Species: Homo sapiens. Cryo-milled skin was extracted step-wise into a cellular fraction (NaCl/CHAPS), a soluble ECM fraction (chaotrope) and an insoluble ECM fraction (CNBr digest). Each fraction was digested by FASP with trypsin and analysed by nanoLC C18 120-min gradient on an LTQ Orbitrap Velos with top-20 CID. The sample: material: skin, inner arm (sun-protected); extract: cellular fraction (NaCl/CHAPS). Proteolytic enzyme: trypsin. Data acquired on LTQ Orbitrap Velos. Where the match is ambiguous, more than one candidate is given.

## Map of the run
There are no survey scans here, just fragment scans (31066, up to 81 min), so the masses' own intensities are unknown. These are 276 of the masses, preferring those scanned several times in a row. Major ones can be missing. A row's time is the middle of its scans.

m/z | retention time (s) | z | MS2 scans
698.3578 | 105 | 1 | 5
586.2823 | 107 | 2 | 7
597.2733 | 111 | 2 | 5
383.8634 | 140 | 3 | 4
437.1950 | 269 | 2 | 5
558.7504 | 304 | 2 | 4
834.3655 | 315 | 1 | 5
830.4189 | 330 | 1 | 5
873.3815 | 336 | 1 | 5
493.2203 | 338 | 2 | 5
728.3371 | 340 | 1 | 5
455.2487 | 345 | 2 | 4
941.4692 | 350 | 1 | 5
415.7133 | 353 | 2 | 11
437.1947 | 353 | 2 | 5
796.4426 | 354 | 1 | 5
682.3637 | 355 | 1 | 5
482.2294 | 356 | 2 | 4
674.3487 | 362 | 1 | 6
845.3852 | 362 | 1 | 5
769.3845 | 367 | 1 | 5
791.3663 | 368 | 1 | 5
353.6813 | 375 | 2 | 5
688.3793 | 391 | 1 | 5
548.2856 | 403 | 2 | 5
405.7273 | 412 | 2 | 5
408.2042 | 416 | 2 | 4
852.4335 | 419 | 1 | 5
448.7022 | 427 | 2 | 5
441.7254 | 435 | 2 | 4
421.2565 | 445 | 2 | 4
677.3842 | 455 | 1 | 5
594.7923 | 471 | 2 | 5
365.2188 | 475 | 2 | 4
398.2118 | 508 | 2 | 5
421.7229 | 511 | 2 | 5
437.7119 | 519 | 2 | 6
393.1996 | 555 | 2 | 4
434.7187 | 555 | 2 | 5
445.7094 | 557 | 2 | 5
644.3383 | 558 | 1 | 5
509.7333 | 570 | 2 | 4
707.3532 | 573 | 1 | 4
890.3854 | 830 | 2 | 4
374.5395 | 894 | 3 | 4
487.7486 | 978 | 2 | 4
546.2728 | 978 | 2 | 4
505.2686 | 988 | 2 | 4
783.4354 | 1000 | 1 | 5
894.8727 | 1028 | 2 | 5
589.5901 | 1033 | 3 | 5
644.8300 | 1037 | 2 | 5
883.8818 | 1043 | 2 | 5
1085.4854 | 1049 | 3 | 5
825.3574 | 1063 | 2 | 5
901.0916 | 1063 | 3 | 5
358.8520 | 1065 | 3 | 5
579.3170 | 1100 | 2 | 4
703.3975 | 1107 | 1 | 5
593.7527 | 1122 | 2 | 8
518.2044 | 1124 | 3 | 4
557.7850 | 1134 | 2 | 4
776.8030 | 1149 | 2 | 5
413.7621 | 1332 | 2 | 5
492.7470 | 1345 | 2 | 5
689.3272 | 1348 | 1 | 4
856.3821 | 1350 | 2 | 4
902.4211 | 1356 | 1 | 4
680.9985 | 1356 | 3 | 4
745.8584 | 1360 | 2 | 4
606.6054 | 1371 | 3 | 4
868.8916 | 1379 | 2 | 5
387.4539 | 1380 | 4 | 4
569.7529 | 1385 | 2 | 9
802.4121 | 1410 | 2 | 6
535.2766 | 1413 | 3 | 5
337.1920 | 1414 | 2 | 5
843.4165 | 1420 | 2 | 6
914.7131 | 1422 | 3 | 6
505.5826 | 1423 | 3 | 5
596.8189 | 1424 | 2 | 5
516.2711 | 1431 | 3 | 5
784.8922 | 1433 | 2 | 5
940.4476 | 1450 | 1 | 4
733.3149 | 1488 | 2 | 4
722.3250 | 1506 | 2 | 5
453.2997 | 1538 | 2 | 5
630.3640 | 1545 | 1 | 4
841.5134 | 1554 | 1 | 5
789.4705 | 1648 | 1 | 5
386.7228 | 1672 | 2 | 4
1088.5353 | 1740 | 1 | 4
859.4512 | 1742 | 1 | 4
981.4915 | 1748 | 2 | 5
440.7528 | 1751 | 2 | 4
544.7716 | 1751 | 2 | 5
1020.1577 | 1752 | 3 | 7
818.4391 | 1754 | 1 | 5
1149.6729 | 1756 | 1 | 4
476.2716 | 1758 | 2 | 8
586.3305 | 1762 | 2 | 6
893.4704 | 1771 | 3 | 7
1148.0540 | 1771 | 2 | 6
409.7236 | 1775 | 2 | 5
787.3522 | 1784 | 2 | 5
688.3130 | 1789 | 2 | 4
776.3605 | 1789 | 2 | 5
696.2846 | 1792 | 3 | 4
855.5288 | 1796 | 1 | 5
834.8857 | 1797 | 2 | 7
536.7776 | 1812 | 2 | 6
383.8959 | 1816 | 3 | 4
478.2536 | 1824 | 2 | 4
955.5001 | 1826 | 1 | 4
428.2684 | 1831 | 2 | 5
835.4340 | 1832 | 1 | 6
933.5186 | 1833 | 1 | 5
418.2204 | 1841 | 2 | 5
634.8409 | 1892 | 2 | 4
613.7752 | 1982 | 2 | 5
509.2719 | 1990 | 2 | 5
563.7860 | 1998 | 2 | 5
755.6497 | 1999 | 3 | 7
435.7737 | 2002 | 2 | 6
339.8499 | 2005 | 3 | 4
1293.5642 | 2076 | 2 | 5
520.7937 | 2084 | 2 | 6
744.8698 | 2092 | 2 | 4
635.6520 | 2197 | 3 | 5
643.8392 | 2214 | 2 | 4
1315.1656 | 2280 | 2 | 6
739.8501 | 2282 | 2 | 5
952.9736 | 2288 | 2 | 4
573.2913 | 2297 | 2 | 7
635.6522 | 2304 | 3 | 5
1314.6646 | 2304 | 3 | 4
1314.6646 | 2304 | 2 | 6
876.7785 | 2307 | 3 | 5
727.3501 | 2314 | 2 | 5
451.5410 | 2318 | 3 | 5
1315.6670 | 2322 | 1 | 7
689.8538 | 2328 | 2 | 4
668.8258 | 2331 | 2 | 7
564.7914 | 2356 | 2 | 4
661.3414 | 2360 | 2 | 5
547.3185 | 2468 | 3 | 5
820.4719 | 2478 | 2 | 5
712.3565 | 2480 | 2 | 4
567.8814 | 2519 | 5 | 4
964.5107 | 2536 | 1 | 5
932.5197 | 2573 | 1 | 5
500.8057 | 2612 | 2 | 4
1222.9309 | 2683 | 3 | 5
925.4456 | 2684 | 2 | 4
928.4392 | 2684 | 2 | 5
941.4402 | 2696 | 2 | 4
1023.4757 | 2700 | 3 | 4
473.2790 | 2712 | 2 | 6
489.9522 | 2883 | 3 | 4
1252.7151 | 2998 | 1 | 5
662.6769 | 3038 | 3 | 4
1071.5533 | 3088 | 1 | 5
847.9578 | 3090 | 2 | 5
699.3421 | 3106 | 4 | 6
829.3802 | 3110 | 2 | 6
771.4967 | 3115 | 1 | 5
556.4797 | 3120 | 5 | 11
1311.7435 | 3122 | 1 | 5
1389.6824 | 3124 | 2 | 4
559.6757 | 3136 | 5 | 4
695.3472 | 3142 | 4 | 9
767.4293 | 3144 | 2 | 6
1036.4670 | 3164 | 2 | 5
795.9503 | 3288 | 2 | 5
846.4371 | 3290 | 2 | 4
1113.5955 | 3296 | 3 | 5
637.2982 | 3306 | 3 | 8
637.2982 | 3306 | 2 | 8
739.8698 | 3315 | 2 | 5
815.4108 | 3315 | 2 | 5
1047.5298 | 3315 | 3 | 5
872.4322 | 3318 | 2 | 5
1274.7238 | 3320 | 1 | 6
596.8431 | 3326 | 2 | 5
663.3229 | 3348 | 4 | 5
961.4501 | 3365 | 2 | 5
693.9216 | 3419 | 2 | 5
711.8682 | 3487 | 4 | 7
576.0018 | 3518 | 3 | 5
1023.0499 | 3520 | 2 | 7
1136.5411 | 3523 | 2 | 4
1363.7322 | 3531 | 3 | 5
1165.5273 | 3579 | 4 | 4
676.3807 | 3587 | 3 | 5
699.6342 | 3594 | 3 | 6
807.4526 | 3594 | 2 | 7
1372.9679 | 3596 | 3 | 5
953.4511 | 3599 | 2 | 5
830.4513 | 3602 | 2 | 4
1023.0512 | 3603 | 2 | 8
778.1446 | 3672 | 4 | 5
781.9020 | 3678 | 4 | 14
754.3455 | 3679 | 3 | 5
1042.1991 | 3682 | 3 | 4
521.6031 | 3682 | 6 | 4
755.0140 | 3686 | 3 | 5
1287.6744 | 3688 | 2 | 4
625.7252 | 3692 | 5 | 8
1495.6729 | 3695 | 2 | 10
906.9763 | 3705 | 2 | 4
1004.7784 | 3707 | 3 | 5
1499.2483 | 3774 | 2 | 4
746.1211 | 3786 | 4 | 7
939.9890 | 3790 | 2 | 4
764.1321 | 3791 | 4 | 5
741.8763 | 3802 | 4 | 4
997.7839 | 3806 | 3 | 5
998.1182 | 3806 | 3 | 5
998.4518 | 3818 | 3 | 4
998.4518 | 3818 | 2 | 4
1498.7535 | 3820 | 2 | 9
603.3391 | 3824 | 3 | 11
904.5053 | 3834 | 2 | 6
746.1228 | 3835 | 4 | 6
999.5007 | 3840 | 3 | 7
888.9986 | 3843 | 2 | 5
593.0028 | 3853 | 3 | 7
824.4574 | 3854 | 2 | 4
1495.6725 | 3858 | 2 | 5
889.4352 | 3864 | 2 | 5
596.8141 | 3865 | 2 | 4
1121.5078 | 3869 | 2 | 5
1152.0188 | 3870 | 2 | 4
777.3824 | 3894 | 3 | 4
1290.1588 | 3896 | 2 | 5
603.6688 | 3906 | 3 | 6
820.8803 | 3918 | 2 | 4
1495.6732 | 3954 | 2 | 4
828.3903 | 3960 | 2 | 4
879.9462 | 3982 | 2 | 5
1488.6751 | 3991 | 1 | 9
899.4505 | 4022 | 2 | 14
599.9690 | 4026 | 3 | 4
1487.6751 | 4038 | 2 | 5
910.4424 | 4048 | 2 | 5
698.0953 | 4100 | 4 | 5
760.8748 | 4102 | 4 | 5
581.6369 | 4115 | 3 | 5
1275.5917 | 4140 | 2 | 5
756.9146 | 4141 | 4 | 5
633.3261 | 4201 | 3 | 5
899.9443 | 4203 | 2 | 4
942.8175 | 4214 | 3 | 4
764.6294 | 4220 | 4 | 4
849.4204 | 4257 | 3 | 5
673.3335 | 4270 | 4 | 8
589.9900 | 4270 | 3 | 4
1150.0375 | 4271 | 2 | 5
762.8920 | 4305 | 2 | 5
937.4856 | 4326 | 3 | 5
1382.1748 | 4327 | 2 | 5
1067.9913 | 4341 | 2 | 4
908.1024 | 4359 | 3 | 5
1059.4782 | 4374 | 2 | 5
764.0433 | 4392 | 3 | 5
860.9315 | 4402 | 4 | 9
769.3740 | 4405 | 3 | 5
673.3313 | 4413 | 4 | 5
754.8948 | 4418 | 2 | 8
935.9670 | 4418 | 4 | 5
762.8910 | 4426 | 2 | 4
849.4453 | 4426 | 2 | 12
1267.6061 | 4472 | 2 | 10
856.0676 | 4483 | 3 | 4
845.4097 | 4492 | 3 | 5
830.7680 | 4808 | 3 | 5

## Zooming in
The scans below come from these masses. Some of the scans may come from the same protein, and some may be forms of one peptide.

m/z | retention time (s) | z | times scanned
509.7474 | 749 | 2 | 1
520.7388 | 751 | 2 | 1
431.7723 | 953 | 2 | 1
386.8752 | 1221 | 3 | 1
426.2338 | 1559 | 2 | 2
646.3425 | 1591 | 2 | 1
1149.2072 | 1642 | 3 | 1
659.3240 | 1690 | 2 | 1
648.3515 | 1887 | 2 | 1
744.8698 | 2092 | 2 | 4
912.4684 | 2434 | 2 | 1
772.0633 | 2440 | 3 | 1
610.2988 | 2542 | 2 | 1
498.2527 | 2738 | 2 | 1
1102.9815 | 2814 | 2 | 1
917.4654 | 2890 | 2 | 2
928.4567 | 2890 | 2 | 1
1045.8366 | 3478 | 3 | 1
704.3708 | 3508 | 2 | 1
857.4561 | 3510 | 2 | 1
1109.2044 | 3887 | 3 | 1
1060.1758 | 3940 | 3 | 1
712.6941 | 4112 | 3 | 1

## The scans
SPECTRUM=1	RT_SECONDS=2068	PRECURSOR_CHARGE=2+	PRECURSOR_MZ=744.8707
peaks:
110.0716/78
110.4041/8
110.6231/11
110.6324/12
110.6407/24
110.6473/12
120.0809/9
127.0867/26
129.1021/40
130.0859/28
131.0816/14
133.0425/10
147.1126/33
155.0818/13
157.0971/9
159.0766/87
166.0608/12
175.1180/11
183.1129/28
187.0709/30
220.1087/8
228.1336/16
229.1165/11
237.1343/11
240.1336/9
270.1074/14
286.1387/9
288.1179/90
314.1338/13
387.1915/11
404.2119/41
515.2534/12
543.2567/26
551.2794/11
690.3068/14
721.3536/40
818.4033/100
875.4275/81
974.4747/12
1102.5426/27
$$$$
Proposed peptide: TGEVGAVGPP[Oxidation]GFAGEK
Confidence: 70%
Peaks accounted for:
818.4033	y8
288.1179	b3
159.0766	b2
875.4275	y9
404.2119	y4
721.3536	y7
129.1021	y1-H2O
147.1126	y1
187.0709	internal GE
130.0859	y1-NH3
1102.5426	y12
127.0867	internal GP-CO
543.2567	y12-NH3++
228.1336	internal VGA
270.1074	b3-H2O
131.0816	a2
155.0818	internal GP
515.2534	b6
974.4747	y10
229.1165	internal EV
551.2794	y5
387.1915	b4
286.1387	internal GEV
120.0809	immonium F
157.0971	internal VG

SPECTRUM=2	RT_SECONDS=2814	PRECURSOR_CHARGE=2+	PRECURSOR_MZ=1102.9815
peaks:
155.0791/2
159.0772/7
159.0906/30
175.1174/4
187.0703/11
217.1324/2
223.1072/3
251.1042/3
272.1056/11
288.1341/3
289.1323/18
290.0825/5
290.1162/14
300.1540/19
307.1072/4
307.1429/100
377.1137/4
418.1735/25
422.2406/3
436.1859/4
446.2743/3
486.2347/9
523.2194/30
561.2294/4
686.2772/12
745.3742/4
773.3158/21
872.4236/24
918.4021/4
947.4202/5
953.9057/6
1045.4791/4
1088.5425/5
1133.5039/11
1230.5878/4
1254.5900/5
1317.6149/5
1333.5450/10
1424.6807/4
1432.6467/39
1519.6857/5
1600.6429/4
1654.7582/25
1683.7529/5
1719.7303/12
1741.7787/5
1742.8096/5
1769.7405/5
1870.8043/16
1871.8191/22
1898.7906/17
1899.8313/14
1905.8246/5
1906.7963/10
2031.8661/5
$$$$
Proposed peptide: DAIWTERPFNSDSYSEC[Carbamidomethyl]K
Confidence: 99%
Peaks accounted for:
307.1429	y2
1432.6467	b12
159.0906	immonium W
523.2194	y4
418.1735	y3-H2O
872.4236	b7
773.3158	y6
300.1540	b3
289.1323	y2-H2O
1898.7906	b16
290.1162	y2-NH3
1719.7303	y14
686.2772	y5
187.0703	b2
1333.5450	y11
486.2347	b4
159.0772	a2
1519.6857	b13
1317.6149	b11
290.0825	internal EC[Carbamidomethyl]
1905.8246	y15
436.1859	y3
377.1137	internal SEC[Carbamidomethyl]
561.2294	internal PFNSD
1600.6429	y13-H2O
1230.5878	b10
1045.4791	y17++
251.1042	internal SY
288.1341	internal WT
223.1072	internal SY-CO

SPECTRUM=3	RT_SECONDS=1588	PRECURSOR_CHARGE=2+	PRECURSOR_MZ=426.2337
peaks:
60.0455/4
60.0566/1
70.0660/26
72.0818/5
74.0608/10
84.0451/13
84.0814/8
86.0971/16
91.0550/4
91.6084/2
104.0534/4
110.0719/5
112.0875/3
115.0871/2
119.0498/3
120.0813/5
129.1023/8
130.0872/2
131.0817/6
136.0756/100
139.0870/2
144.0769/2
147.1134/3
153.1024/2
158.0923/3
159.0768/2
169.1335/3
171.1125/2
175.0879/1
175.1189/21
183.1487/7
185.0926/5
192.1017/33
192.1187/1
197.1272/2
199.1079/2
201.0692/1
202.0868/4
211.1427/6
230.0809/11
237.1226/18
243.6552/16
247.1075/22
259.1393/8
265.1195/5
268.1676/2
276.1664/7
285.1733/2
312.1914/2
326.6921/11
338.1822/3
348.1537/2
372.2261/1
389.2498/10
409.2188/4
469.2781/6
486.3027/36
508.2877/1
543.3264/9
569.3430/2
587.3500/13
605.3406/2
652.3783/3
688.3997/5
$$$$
Proposed peptide: YTTPLTR
Confidence: 99%
Peaks accounted for:
136.0756	immonium Y
486.3027	y4
70.0660	immonium P
247.1075	b2-H2O
175.1189	y1
237.1226	a2
86.0971	immonium L/I
243.6552	y4++
587.3500	y5
389.2498	y3
74.0608	immonium T
259.1393	y2-NH3
276.1664	y2
183.1487	internal PL-CO
211.1427	internal PL
469.2781	y4-NH3
688.3997	y6
265.1195	b2
112.0875	immonium R-NH3
158.0923	y1-NH3
348.1537	b3-H2O
171.1125	internal TP-CO
569.3430	y5-H2O
285.1733	y5-H2O++
199.1079	internal TP
312.1914	internal TPL
372.2261	y3-NH3

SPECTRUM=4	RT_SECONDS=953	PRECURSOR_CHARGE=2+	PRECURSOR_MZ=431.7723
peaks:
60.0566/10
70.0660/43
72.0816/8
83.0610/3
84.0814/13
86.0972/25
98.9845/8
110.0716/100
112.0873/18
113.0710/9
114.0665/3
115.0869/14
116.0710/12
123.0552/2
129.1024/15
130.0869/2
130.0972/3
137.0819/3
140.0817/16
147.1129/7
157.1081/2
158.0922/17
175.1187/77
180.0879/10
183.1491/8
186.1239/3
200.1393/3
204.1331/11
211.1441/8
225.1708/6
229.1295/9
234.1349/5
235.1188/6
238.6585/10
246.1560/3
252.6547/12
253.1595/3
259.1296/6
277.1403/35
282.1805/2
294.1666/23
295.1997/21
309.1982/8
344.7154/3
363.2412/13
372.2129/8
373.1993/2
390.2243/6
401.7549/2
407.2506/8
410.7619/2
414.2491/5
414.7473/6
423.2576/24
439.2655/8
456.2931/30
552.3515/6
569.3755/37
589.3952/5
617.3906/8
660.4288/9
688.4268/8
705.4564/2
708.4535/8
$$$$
Proposed peptide: HRLPLAR
Confidence: 99%
Peaks accounted for:
110.0716	immonium H
175.1187	y1
70.0660	immonium P
569.3755	y5
277.1403	b2-NH3
456.2931	y4
86.0972	immonium L/I
423.2576	precursor-NH3++
294.1666	b2
112.0873	immonium R-NH3
158.0922	y1-NH3
363.2412	y6++
252.6547	b4++
660.4288	a6
229.1295	y2-NH3
211.1441	internal LP
407.2506	b3
617.3906	b5
688.4268	b6
183.1491	internal LP-CO
439.2655	y4-NH3
309.1982	b5++
708.4535	y6-NH3
390.2243	b3-NH3
552.3515	y5-NH3
589.3952	a5
344.7154	b6++
246.1560	y2
282.1805	internal PLA
157.1081	y1-H2O

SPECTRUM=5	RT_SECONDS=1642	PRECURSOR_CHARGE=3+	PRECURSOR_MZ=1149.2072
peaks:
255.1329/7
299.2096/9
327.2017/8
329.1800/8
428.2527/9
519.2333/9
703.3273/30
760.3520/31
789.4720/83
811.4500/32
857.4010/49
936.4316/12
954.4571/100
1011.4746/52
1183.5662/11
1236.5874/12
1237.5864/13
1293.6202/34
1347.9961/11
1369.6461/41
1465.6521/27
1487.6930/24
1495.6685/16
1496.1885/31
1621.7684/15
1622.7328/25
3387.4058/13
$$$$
Proposed peptide: GLVGEP[Oxidation]GPAGSKGESGNKGEP[Oxidation]GSAGPQGPPGPSGEEGK
Confidence: 35%
Peaks accounted for:
954.4571	y10
1011.4746	y11
857.4010	y9
1293.6202	y14
760.3520	y8
703.3273	y7
1495.6685	y33++
1621.7684	y18
1237.5864	b28-H2O++
1236.5874	y13
936.4316	y10-H2O
519.2333	y5
299.2096	a4
327.2017	b4

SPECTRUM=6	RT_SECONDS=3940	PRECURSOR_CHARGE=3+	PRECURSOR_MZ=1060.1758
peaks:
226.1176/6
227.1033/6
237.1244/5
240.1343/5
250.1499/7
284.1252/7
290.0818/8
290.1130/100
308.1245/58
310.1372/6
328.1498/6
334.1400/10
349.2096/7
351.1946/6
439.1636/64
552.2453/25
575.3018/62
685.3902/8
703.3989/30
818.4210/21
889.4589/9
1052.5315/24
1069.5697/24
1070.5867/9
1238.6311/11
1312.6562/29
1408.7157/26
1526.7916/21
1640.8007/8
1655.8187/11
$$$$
Proposed peptide: [Carbamyl]-TYMLAFDVNDEKNWGLSVYADKPETTK
Confidence: 40%
Peaks accounted for:
290.1130	b2-H2O
439.1636	b3
575.3018	y5
308.1245	b2
703.3989	y6
1408.7157	y13
552.2453	b4
1052.5315	y9
818.4210	y7
1238.6311	y11
334.1400	internal AFD
889.4589	y8
685.3902	y6-H2O
349.2096	y3
328.1498	internal PET
310.1372	internal PET-H2O
227.1033	internal PE

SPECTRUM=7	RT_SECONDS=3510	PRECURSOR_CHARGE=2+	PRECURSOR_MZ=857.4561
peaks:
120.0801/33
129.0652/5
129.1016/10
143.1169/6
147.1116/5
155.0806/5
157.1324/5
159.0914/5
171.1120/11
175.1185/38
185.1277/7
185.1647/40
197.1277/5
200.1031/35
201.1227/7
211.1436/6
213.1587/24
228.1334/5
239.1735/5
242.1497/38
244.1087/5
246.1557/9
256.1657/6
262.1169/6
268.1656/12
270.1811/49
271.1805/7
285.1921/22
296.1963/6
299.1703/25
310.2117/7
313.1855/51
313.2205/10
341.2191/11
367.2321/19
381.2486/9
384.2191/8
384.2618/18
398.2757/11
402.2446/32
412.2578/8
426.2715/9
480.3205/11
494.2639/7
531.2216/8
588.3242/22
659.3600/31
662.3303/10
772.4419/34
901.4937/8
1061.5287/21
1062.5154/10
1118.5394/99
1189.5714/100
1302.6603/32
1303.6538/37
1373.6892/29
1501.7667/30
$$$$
Proposed peptide: VLGAALAGC[Carbamidomethyl]ELAWGVAR
Confidence: 99%
Peaks accounted for:
1189.5714	y11
1118.5394	y10
313.1855	internal LGAA
270.1811	b3
185.1647	a2
175.1185	y1
242.1497	internal LGA
1303.6538	y12 M+1
200.1031	internal GAA
772.4419	y7
402.2446	y4
1302.6603	y12
659.3600	y6
1501.7667	y15
1373.6892	y13
213.1587	b2
588.3242	y5
1061.5287	y9
384.2618	a5
341.2191	b4
171.1120	internal LG
313.2205	a4
246.1557	y2
412.2578	b5
901.4937	y8
185.1277	internal AL
143.1169	internal LG-CO
256.1657	internal AAL
129.0652	internal GA
228.1334	internal GVA
244.1087	internal WG
159.0914	immonium W
157.1324	internal AL-CO

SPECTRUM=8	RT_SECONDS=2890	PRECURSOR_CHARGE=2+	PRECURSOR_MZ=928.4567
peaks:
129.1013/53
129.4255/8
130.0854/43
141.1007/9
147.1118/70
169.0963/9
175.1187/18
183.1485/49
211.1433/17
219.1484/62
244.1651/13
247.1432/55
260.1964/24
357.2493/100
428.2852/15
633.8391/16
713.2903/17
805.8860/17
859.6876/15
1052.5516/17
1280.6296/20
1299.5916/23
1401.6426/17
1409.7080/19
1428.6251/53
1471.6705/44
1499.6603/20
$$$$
Proposed peptide: VFSNGADLSGVTEEAPLK with a sodium ion in place of a proton (+21.982 Da) (unlocalised)
Confidence: 40%
Peaks accounted for:
357.2493	y3
147.1118	y1
219.1484	a2
247.1432	b2
1428.6251	b14
129.1013	y1-H2O
183.1485	internal PL-CO
1471.6705	a15
130.0854	y1-NH3
260.1964	y2
1299.5916	b13
1499.6603	b15
1280.6296	y12
713.2903	b7
211.1433	internal PL
428.2852	y4
169.0963	internal AP
141.1007	internal AP-CO

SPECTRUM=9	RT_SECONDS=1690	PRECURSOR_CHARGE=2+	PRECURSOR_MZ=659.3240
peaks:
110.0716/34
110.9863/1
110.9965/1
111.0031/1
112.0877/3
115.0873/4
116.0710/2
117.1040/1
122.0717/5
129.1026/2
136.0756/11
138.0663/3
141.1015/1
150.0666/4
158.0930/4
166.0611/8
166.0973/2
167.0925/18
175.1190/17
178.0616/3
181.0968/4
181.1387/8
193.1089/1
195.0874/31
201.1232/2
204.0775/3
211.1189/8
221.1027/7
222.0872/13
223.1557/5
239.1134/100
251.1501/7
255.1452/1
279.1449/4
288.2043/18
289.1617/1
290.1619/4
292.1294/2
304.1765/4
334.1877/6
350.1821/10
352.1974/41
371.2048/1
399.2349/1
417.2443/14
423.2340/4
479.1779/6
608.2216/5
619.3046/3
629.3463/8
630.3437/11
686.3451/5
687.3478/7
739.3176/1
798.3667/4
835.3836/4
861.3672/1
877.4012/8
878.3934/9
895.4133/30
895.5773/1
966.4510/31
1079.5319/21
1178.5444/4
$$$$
Proposed peptide: THLAP[Oxidation]YSDELR
Confidence: 60%
Peaks accounted for:
239.1134	b2
352.1974	b3
110.0716	immonium H
966.4510	y8
895.4133	y7
1079.5319	y9
288.2043	y2
175.1190	y1
417.2443	y3
136.0756	immonium Y
878.3934	y7-NH3
211.1189	a2
877.4012	y7-H2O
221.1027	b2-H2O
251.1501	internal HL
334.1877	b3-H2O
479.1779	internal P[Oxidation]YSD
608.2216	internal P[Oxidation]YSDE
223.1557	internal HL-CO
423.2340	b4
158.0930	y1-NH3
112.0877	immonium R-NH3
619.3046	y5
399.2349	y3-H2O

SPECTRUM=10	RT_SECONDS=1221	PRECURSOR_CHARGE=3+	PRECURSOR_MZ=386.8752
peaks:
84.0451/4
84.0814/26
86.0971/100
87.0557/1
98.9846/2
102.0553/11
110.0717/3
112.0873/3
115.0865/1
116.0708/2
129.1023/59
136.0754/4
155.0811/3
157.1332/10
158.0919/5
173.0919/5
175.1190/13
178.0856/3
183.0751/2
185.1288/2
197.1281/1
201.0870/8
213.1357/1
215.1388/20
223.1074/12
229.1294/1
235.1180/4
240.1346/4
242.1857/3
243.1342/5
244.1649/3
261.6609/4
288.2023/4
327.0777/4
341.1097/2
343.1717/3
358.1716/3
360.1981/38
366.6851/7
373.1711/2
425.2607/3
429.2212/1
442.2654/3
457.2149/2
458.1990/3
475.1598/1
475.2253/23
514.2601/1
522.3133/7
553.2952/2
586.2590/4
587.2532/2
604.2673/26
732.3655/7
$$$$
Proposed peptide: LEALKEN[Deamidated]GGAR
Confidence: 99%
Peaks accounted for:
86.0971	immonium L/I
360.1981	y4
84.0814	immonium K-NH3
604.2673	y6
475.2253	y5
215.1388	a2
175.1190	y1
102.0553	immonium E
157.1332	internal AL-CO
201.0870	internal EA
732.3655	y7
366.6851	y7++
243.1342	b2
158.0919	y1-NH3
173.0919	internal EA-CO
586.2590	y6-H2O
84.0451	immonium E-H2O
242.1857	internal LK
112.0873	immonium R-NH3
358.1716	y7-NH3++
458.1990	y5-NH3
442.2654	internal EALK
343.1717	y4-NH3
373.1711	internal KEN[Deamidated]
185.1288	internal AL
183.0751	internal EA-H2O
514.2601	y10-H2O++
229.1294	y2-NH3

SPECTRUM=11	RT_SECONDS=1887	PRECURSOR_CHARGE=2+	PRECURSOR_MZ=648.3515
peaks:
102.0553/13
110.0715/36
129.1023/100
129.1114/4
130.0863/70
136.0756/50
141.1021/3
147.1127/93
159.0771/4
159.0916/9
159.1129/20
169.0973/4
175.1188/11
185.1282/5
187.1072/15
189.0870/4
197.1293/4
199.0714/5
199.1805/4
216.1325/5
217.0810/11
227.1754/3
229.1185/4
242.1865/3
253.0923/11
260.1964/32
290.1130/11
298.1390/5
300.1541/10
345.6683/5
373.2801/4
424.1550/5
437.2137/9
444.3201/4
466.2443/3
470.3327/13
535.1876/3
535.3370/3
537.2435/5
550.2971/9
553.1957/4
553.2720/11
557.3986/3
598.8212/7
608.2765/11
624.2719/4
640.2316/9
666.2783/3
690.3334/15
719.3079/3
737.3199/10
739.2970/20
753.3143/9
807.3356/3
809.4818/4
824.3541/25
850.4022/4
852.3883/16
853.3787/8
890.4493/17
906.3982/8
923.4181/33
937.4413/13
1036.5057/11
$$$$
Proposed peptide: VSEGNHDIALIK
Confidence: 99%
Peaks accounted for:
129.1023	y1-H2O
147.1127	y1
130.0863	y1-NH3
110.0715	immonium H
923.4181	b9
260.1964	y2
739.2970	b7
159.1129	a2
852.3883	b8
187.1072	b2
102.0553	immonium E
1036.5057	b10
253.0923	internal HD
217.0810	internal SE
300.1541	internal DIA
437.2137	internal HDIA
906.3982	b9-NH3
598.8212	y11++
199.0714	internal SE-H2O
298.1390	b3-H2O
424.1550	internal GNHD
185.1282	internal IA
189.0870	internal SE-CO
199.1805	internal LI-CO
169.0973	b2-H2O
444.3201	y4
229.1185	internal DI
809.4818	y7
624.2719	b6
373.2801	y3
242.1865	y2-H2O
557.3986	y5
227.1754	internal LI

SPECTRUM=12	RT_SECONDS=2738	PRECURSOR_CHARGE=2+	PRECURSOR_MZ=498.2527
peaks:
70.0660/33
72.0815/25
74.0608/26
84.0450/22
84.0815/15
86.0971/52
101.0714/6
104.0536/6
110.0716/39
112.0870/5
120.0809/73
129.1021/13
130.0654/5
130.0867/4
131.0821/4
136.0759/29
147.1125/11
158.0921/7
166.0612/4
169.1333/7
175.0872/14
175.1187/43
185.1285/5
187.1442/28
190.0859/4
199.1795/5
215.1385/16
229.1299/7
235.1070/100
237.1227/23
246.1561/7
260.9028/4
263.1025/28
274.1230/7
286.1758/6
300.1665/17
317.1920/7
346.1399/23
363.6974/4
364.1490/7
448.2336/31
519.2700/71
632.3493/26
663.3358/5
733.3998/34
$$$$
Proposed peptide: DFTLAMAAR
Confidence: 99%
Peaks accounted for:
235.1070	a2
120.0809	immonium F
519.2700	y5
86.0971	immonium L/I
175.1187	y1
733.3998	y7
448.2336	y4
263.1025	b2
187.1442	internal TL-CO
74.0608	immonium T
632.3493	y6
346.1399	b3-H2O
300.1665	y3-NH3
215.1385	internal TL
158.0921	y1-NH3
229.1299	y2-NH3
364.1490	b3
274.1230	internal AMA
246.1561	y2
317.1920	y3
286.1758	internal TLA
104.0536	immonium M
112.0870	immonium R-NH3
185.1285	internal LA

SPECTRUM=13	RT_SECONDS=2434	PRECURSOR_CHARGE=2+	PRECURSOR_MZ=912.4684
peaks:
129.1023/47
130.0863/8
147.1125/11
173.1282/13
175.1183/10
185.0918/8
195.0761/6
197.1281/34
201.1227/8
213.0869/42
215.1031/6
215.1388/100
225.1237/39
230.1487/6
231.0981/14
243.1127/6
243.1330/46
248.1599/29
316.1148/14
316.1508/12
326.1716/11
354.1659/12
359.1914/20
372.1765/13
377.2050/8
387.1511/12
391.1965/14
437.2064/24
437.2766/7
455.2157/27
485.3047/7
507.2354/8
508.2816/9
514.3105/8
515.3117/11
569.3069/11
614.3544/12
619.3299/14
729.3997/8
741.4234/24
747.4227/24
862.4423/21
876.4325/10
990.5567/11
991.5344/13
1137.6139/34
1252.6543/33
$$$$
Proposed peptide: ELETVDFKDKLEETK
Confidence: 99%
Peaks accounted for:
215.1388	a2
129.1023	y1-H2O
243.1330	b2
213.0869	internal ET-H2O
225.1237	b2-H2O
1137.6139	y9
1252.6543	y10
248.1599	y2
455.2157	b4-H2O
747.4227	y6
862.4423	y7
359.1914	y3-H2O
231.0981	internal ET
619.3299	y5
391.1965	internal DFK
173.1282	internal TV-CO
372.1765	b3
316.1508	internal TVD
354.1659	b3-H2O
990.5567	y8
147.1125	y1
569.3069	y9++
130.0863	y1-NH3
377.2050	y3
201.1227	internal TV
485.3047	internal KDKL
230.1487	y2-H2O
215.1031	internal VD

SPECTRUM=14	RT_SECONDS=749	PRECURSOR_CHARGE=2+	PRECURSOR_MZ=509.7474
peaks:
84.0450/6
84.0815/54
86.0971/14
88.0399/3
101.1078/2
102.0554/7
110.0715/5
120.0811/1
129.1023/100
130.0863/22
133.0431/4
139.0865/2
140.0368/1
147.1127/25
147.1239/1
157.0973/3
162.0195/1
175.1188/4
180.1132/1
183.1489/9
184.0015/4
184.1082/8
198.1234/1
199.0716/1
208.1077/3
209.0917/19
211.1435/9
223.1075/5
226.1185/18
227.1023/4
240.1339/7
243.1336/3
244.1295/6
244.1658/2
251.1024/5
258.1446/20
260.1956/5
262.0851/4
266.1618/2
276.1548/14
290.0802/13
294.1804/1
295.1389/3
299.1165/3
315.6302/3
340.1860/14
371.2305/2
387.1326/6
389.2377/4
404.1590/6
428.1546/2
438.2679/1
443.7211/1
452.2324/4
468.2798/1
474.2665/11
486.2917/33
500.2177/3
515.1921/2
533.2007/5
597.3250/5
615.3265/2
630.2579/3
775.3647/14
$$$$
Proposed peptide: DKC[Carbamidomethyl]EPLEK
Confidence: 99%
Peaks accounted for:
129.1023	y1-H2O
84.0815	immonium K-NH3
486.2917	y4
147.1127	y1
130.0863	y1-NH3
258.1446	y2-H2O
226.1185	b2-H2O
775.3647	y6
276.1548	y2
86.0971	immonium L/I
340.1860	internal EPL
102.0554	immonium E
404.1590	b3
387.1326	b3-NH3
244.1295	b2
84.0450	immonium E-H2O
533.2007	b4
597.3250	y5-H2O
133.0431	immonium C(cam)
389.2377	y3
227.1023	b2-NH3
452.2324	y7++
315.6302	b5++
88.0399	a1
500.2177	internal C[Carbamidomethyl]EPL
630.2579	b5
515.1921	b4-H2O
371.2305	y3-H2O
101.1078	immonium K
468.2798	y4-H2O
443.7211	y7-NH3++

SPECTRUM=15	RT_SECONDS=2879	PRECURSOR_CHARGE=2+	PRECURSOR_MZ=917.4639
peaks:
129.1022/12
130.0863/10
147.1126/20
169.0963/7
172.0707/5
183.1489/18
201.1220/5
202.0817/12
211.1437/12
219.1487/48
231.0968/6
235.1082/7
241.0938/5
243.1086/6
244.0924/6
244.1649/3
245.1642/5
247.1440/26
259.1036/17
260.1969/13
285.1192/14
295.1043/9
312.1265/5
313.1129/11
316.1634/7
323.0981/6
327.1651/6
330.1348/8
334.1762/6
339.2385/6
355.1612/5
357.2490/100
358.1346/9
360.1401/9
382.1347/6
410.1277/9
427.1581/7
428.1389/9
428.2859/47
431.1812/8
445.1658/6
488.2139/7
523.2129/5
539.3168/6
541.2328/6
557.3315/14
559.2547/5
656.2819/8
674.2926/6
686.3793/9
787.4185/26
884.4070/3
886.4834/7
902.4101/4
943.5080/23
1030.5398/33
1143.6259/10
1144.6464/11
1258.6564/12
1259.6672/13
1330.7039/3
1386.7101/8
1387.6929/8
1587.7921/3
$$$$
Proposed peptide: VFSNGADLSGVTEEAPLK
Confidence: 99%
Peaks accounted for:
357.2490	y3
219.1487	a2
428.2859	y4
1030.5398	y10
787.4185	y7
247.1440	b2
943.5080	y9
147.1126	y1
183.1489	internal PL-CO
259.1036	internal SNG
557.3315	y5
1259.6672	y12 M+1
260.1969	y2
202.0817	internal SN
1258.6564	y12
211.1437	internal PL
129.1022	y1-H2O
1143.6259	y11
130.0863	y1-NH3
360.1401	internal TEE
358.1346	internal NGAD
1386.7101	y14
316.1634	b3-H2O
488.2139	b5-NH3
886.4834	y8
169.0963	internal AP
235.1082	internal FS
231.0968	internal TE
244.0924	internal GAD
539.3168	y5-H2O
243.1086	internal NGA
334.1762	b3
339.2385	y3-H2O
172.0707	internal NG
559.2547	b6-NH3
201.1220	internal LS
241.0938	internal SNG-H2O
1587.7921	y16

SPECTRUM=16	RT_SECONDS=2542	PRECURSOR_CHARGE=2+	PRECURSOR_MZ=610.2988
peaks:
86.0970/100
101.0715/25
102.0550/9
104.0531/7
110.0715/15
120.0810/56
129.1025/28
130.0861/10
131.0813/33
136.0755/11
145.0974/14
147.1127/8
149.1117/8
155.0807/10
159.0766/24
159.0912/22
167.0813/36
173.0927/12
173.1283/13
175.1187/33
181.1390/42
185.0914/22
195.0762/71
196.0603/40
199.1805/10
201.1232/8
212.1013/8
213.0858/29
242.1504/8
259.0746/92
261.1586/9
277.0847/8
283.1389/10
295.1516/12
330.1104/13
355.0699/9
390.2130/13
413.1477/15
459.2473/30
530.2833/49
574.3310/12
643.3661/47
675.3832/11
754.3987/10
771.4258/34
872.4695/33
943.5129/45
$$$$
Proposed peptide: EM[Oxidation]ATQLAFMR[Label:13C(6)]
Confidence: 99%
Peaks accounted for:
86.0970	immonium L/I
259.0746	b2-H2O
120.0810	immonium F
530.2833	y4
643.3661	y5
943.5129	y8
181.1390	y1
771.4258	y6
872.4695	y7
459.2473	y3
213.0858	b2-CH4SO
101.0715	immonium Q
145.0974	internal AT-CO
330.1104	b3-H2O
295.1516	y2-NH3
173.0927	internal AT
754.3987	y6-NH3
155.0807	internal AT-H2O
102.0550	a1
242.1504	internal QL
277.0847	b2
104.0531	immonium M

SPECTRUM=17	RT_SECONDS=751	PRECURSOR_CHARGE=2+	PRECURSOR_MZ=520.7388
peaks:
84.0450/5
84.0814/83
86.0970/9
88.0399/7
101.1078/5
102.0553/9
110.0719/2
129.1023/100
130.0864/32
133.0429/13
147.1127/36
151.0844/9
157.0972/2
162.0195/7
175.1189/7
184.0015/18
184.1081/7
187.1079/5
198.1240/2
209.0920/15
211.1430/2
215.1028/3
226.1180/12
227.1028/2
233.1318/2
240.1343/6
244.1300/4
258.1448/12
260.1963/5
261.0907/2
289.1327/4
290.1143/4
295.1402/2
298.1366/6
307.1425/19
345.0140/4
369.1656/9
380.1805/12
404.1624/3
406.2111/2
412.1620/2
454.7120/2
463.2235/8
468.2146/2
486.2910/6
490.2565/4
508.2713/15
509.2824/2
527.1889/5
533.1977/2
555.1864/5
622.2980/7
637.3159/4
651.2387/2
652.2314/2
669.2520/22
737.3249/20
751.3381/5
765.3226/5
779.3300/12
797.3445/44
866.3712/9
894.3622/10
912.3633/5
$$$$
Relative to scan 14, this peptide measures about 21.98 Da heavier. The peaks in common include that scan's b2, b3, y1 and y4. Shifted by that mass, divided by the ion's charge: scan 14's b4 to 555.1864, b5 to 652.2314, y6 to 797.3445, y7++ to 463.2235.
Proposed peptide: DKC[Carbamidomethyl]EPLEK plus a sodium ion in place of a proton (+21.982 Da), site not determined
Confidence: 90%
Peaks accounted for:
129.1023	y1-H2O
84.0814	immonium K-NH3
797.3445	y6
147.1127	y1
130.0864	y1-NH3
737.3249	a6
133.0429	immonium C(cam)
258.1448	y2-H2O
779.3300	y6-H2O
226.1180	b2-H2O
894.3622	b7
86.0970	immonium L/I
866.3712	a7
102.0553	immonium E
463.2235	y7++
88.0399	a1
486.2910	y4
84.0450	immonium E-H2O
101.1078	immonium K
765.3226	b6
527.1889	a4
555.1864	b4
637.3159	y5
244.1300	b2
404.1624	b3
227.1028	b2-NH3
454.7120	y7-NH3++
652.2314	b5

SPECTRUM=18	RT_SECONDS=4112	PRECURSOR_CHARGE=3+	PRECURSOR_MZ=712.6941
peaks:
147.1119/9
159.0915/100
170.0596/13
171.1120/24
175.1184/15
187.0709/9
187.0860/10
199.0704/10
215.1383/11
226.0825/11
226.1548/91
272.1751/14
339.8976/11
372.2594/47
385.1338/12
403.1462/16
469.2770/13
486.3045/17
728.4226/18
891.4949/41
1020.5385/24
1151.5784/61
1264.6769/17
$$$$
Proposed peptide: GIIWGEDTLMEYLENPKK
Confidence: 99%
Peaks accounted for:
159.0915	immonium W
226.1548	internal PK
1151.5784	y9
372.2594	y3
891.4949	y7
1020.5385	y8
171.1120	b2
728.4226	y6
486.3045	y4
1264.6769	y10
403.1462	internal GEDT
469.2770	y4-NH3
215.1383	internal TL
187.0709	internal GE
147.1119	y1

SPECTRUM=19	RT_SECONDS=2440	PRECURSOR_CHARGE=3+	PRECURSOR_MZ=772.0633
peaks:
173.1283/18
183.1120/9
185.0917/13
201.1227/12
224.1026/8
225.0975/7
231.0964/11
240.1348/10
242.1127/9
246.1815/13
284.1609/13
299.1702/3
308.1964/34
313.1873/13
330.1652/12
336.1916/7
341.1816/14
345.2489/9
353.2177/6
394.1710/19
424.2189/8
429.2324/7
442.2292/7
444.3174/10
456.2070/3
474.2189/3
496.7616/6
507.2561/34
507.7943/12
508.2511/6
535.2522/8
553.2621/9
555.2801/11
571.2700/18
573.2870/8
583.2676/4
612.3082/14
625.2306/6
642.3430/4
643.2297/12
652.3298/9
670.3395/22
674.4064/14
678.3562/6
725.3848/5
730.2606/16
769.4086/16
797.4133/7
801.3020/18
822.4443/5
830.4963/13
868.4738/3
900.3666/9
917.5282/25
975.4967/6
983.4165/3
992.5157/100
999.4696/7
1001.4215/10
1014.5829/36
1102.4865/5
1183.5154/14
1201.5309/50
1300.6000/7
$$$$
Proposed peptide: VTTVASHTSDSDVPSGVTEVVVK
Confidence: 99%
Peaks accounted for:
1201.5309	b12
1014.5829	y10
917.5282	y9
173.1283	y3++
571.2700	internal PSGVTE
341.1816	internal VPSG
674.4064	y6
1183.5154	b12-H2O
284.1609	b3-H2O
830.4963	y8
246.1815	y2
507.7943	y10++
330.1652	internal VTE
201.1227	b2
444.3174	y4
345.2489	y3
183.1120	b2-H2O
242.1127	internal PSG
224.1026	internal PSG-H2O
797.4133	b8
429.2324	internal VTEV
1300.6000	b13
999.4696	b10
442.2292	internal PSGVT
678.3562	b7-H2O

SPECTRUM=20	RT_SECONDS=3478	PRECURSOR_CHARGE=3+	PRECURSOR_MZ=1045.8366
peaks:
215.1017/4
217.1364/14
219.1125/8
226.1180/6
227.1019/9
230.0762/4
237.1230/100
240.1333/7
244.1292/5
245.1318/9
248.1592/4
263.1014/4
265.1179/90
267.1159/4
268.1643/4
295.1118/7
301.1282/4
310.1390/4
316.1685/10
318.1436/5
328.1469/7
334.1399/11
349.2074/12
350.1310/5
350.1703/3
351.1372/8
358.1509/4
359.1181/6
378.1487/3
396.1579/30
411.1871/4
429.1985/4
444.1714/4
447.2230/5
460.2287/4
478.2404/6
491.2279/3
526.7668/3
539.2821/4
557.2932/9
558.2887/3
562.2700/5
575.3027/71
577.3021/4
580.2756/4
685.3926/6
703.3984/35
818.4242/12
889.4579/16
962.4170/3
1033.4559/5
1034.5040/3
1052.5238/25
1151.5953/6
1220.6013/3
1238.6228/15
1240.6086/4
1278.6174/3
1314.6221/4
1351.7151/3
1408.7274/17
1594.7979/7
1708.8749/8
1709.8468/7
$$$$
Proposed peptide: TYMLAFDVNDEKNWGLSVYADKPETTK
Confidence: 99%
Peaks accounted for:
237.1230	a2
265.1179	b2
575.3027	y5
703.3984	y6
396.1579	b3
1052.5238	y9
1408.7274	y13
889.4579	y8
1238.6228	y11
217.1364	internal ML-CO
349.2074	y3
818.4242	y7
334.1399	internal AFD
316.1685	internal MLA
557.2932	y5-H2O
245.1318	internal ML
227.1019	internal PE
219.1125	internal AF
295.1118	internal YM
328.1469	internal PET
1594.7979	y14
1151.5953	y10
359.1181	internal NDE
685.3926	y6-H2O
447.2230	internal LAFD
244.1292	internal DK
562.2700	b5-H2O
580.2756	b5
301.1282	internal NW
267.1159	internal YM-CO
263.1014	internal FD
444.1714	internal DVND
429.1985	internal PETT
310.1390	internal PET-H2O
248.1592	y2
358.1509	internal NWG
230.0762	internal ND
215.1017	internal DV
1278.6174	y22++
1220.6013	y11-H2O
1034.5040	y9-H2O
1351.7151	y12
350.1703	internal SVY
378.1487	b3-H2O
526.7668	y9++
491.2279	b4-H2O

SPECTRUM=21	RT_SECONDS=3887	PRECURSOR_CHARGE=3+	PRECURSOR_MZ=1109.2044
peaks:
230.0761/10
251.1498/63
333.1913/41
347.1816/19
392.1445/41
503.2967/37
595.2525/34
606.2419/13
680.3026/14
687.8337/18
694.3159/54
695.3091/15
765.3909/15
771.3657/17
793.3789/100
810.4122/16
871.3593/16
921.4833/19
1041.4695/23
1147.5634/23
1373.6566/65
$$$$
Proposed peptide: HLNDDVVKIDFEDVIAEPEGTHSFDGIWK
Confidence: 90%
Peaks accounted for:
793.3789	b7
1373.6566	y12
251.1498	b2
694.3159	b6
392.1445	internal DFE
333.1913	y2
503.2967	y4
595.2525	b5
1147.5634	y10
921.4833	b8
347.1816	b3-H2O
765.3909	y6
230.0761	internal ND

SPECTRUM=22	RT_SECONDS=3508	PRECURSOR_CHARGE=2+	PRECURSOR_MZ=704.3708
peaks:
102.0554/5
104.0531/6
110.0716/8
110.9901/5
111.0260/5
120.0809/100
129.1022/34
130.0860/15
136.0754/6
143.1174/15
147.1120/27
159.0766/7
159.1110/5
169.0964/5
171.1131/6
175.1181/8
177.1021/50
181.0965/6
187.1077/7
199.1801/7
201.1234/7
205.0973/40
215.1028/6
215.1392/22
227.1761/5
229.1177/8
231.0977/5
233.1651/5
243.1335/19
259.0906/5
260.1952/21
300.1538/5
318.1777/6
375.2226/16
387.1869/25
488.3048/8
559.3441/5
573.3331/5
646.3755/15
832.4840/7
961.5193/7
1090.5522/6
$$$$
Proposed peptide: GFLEESVSALDIK
Confidence: 99%
Peaks accounted for:
120.0809	immonium F
177.1021	a2
205.0973	b2
129.1022	y1-H2O
147.1120	y1
387.1869	internal SALD
215.1392	internal LE-CO
260.1952	y2
243.1335	internal LE
375.2226	y3
130.0860	y1-NH3
646.3755	y6
488.3048	y4
229.1177	internal LD
961.5193	y9
187.1077	internal SV
832.4840	y8
159.0766	internal SA
201.1234	internal LD-CO
1090.5522	y10
318.1777	b3
559.3441	y5
300.1538	internal ALD
169.0964	internal SV-H2O
159.1110	internal SV-CO
231.0977	internal EE-CO
102.0554	immonium E
259.0906	internal EE

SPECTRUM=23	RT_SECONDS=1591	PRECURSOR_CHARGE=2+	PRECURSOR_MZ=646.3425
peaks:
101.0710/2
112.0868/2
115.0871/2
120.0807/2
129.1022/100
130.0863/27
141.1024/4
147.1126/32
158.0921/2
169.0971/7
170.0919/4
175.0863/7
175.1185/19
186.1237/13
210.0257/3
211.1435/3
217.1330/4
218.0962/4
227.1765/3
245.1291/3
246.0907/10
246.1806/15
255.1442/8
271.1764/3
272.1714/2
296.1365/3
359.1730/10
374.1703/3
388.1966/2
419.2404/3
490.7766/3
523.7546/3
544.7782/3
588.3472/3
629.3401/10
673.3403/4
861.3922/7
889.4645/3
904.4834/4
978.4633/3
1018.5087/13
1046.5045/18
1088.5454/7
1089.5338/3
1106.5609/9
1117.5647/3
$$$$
Proposed peptide: GKW[Oxidation]ERPFEVK
Confidence: 90%
Peaks accounted for:
129.1022	y1-H2O
147.1126	y1
130.0863	y1-NH3
1046.5045	b8
246.1806	y2
1018.5087	a8
186.1237	b2
1106.5609	y8
169.0971	b2-NH3
1088.5454	y8-H2O
904.4834	y7
673.3403	b5
544.7782	y8-H2O++
523.7546	b8++
374.1703	internal PFE
1089.5338	y8-NH3
388.1966	b3
120.0807	immonium F
112.0868	immonium R-NH3

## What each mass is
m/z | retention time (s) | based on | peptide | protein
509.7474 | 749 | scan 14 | DKC[Carbamidomethyl]EPLEK | ORM1 (or a close relative)
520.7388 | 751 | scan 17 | DKC[Carbamidomethyl]EPLEK, carrying a sodium ion in place of a proton (+21.982 Da) at an undetermined site | ORM1 (or a close relative)
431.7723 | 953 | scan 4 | HRLPLAR | LGALS7
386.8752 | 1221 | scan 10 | LEALKEN[Deamidated]GGAR | APOA1
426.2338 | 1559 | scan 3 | YTTPLTR | AOC3
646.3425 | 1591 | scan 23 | GKW[Oxidation]ERPFEVK | SERPINA1
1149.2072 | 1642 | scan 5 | GLVGEP[Oxidation]GPAGSKGESGNKGEP[Oxidation]GSAGPQGPPGPSGEEGK (only a guess) | COL1A2, if the peptide is right
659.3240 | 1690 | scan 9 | THLAP[Oxidation]YSDELR (uncertain) | APOA1, if the peptide is right
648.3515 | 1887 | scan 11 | VSEGNHDIALIK | KLKB1
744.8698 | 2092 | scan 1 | TGEVGAVGPP[Oxidation]GFAGEK (uncertain) | COL1A2, if the peptide is right
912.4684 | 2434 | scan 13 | ELETVDFKDKLEETK | SERPINB5
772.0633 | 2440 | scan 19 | VTTVASHTSDSDVPSGVTEVVVK | CLU
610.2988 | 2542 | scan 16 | EM[Oxidation]ATQLAFMR[Label:13C(6)] | COL1A2
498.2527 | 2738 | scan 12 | DFTLAMAAR | OLFML3
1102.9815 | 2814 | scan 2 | DAIWTERPFNSDSYSEC[Carbamidomethyl]K | ABI3BP
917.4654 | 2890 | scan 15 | VFSNGADLSGVTEEAPLK | SERPINA1
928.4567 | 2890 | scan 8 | VFSNGADLSGVTEEAPLK and a sodium ion in place of a proton (+21.982 Da), position not fixed by the fragments (only a guess) | SERPINA1, if the peptide is right
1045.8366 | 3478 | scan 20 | TYMLAFDVNDEKNWGLSVYADKPETTK | ORM1
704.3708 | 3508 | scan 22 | GFLEESVSALDIK | COL6A6
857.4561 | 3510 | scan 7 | VLGAALAGC[Carbamidomethyl]ELAWGVAR | PLIN1
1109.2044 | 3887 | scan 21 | HLNDDVVKIDFEDVIAEPEGTHSFDGIWK | CAV1
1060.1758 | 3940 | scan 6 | [Carbamyl]-TYMLAFDVNDEKNWGLSVYADKPETTK (only a guess) | ORM1, if the peptide is right
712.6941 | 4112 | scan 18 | GIIWGEDTLMEYLENPKK | CYCS

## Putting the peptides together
- Scans 14, 17 and 20: 2 peptides of Alpha-1-acid glycoprotein 1 (ORM1, P02763). These scans cover residues 127-153 and 181-188 of its 201 residues. 1 of the peptides could also come from a close relative. Scan 6 may belong here too.
- Scans 15 and 23: 2 peptides of Alpha-1-antitrypsin (SERPINA1, P01009). These scans cover residues 216-225 and 335-352 of its 418 residues. Scan 8 may belong here too.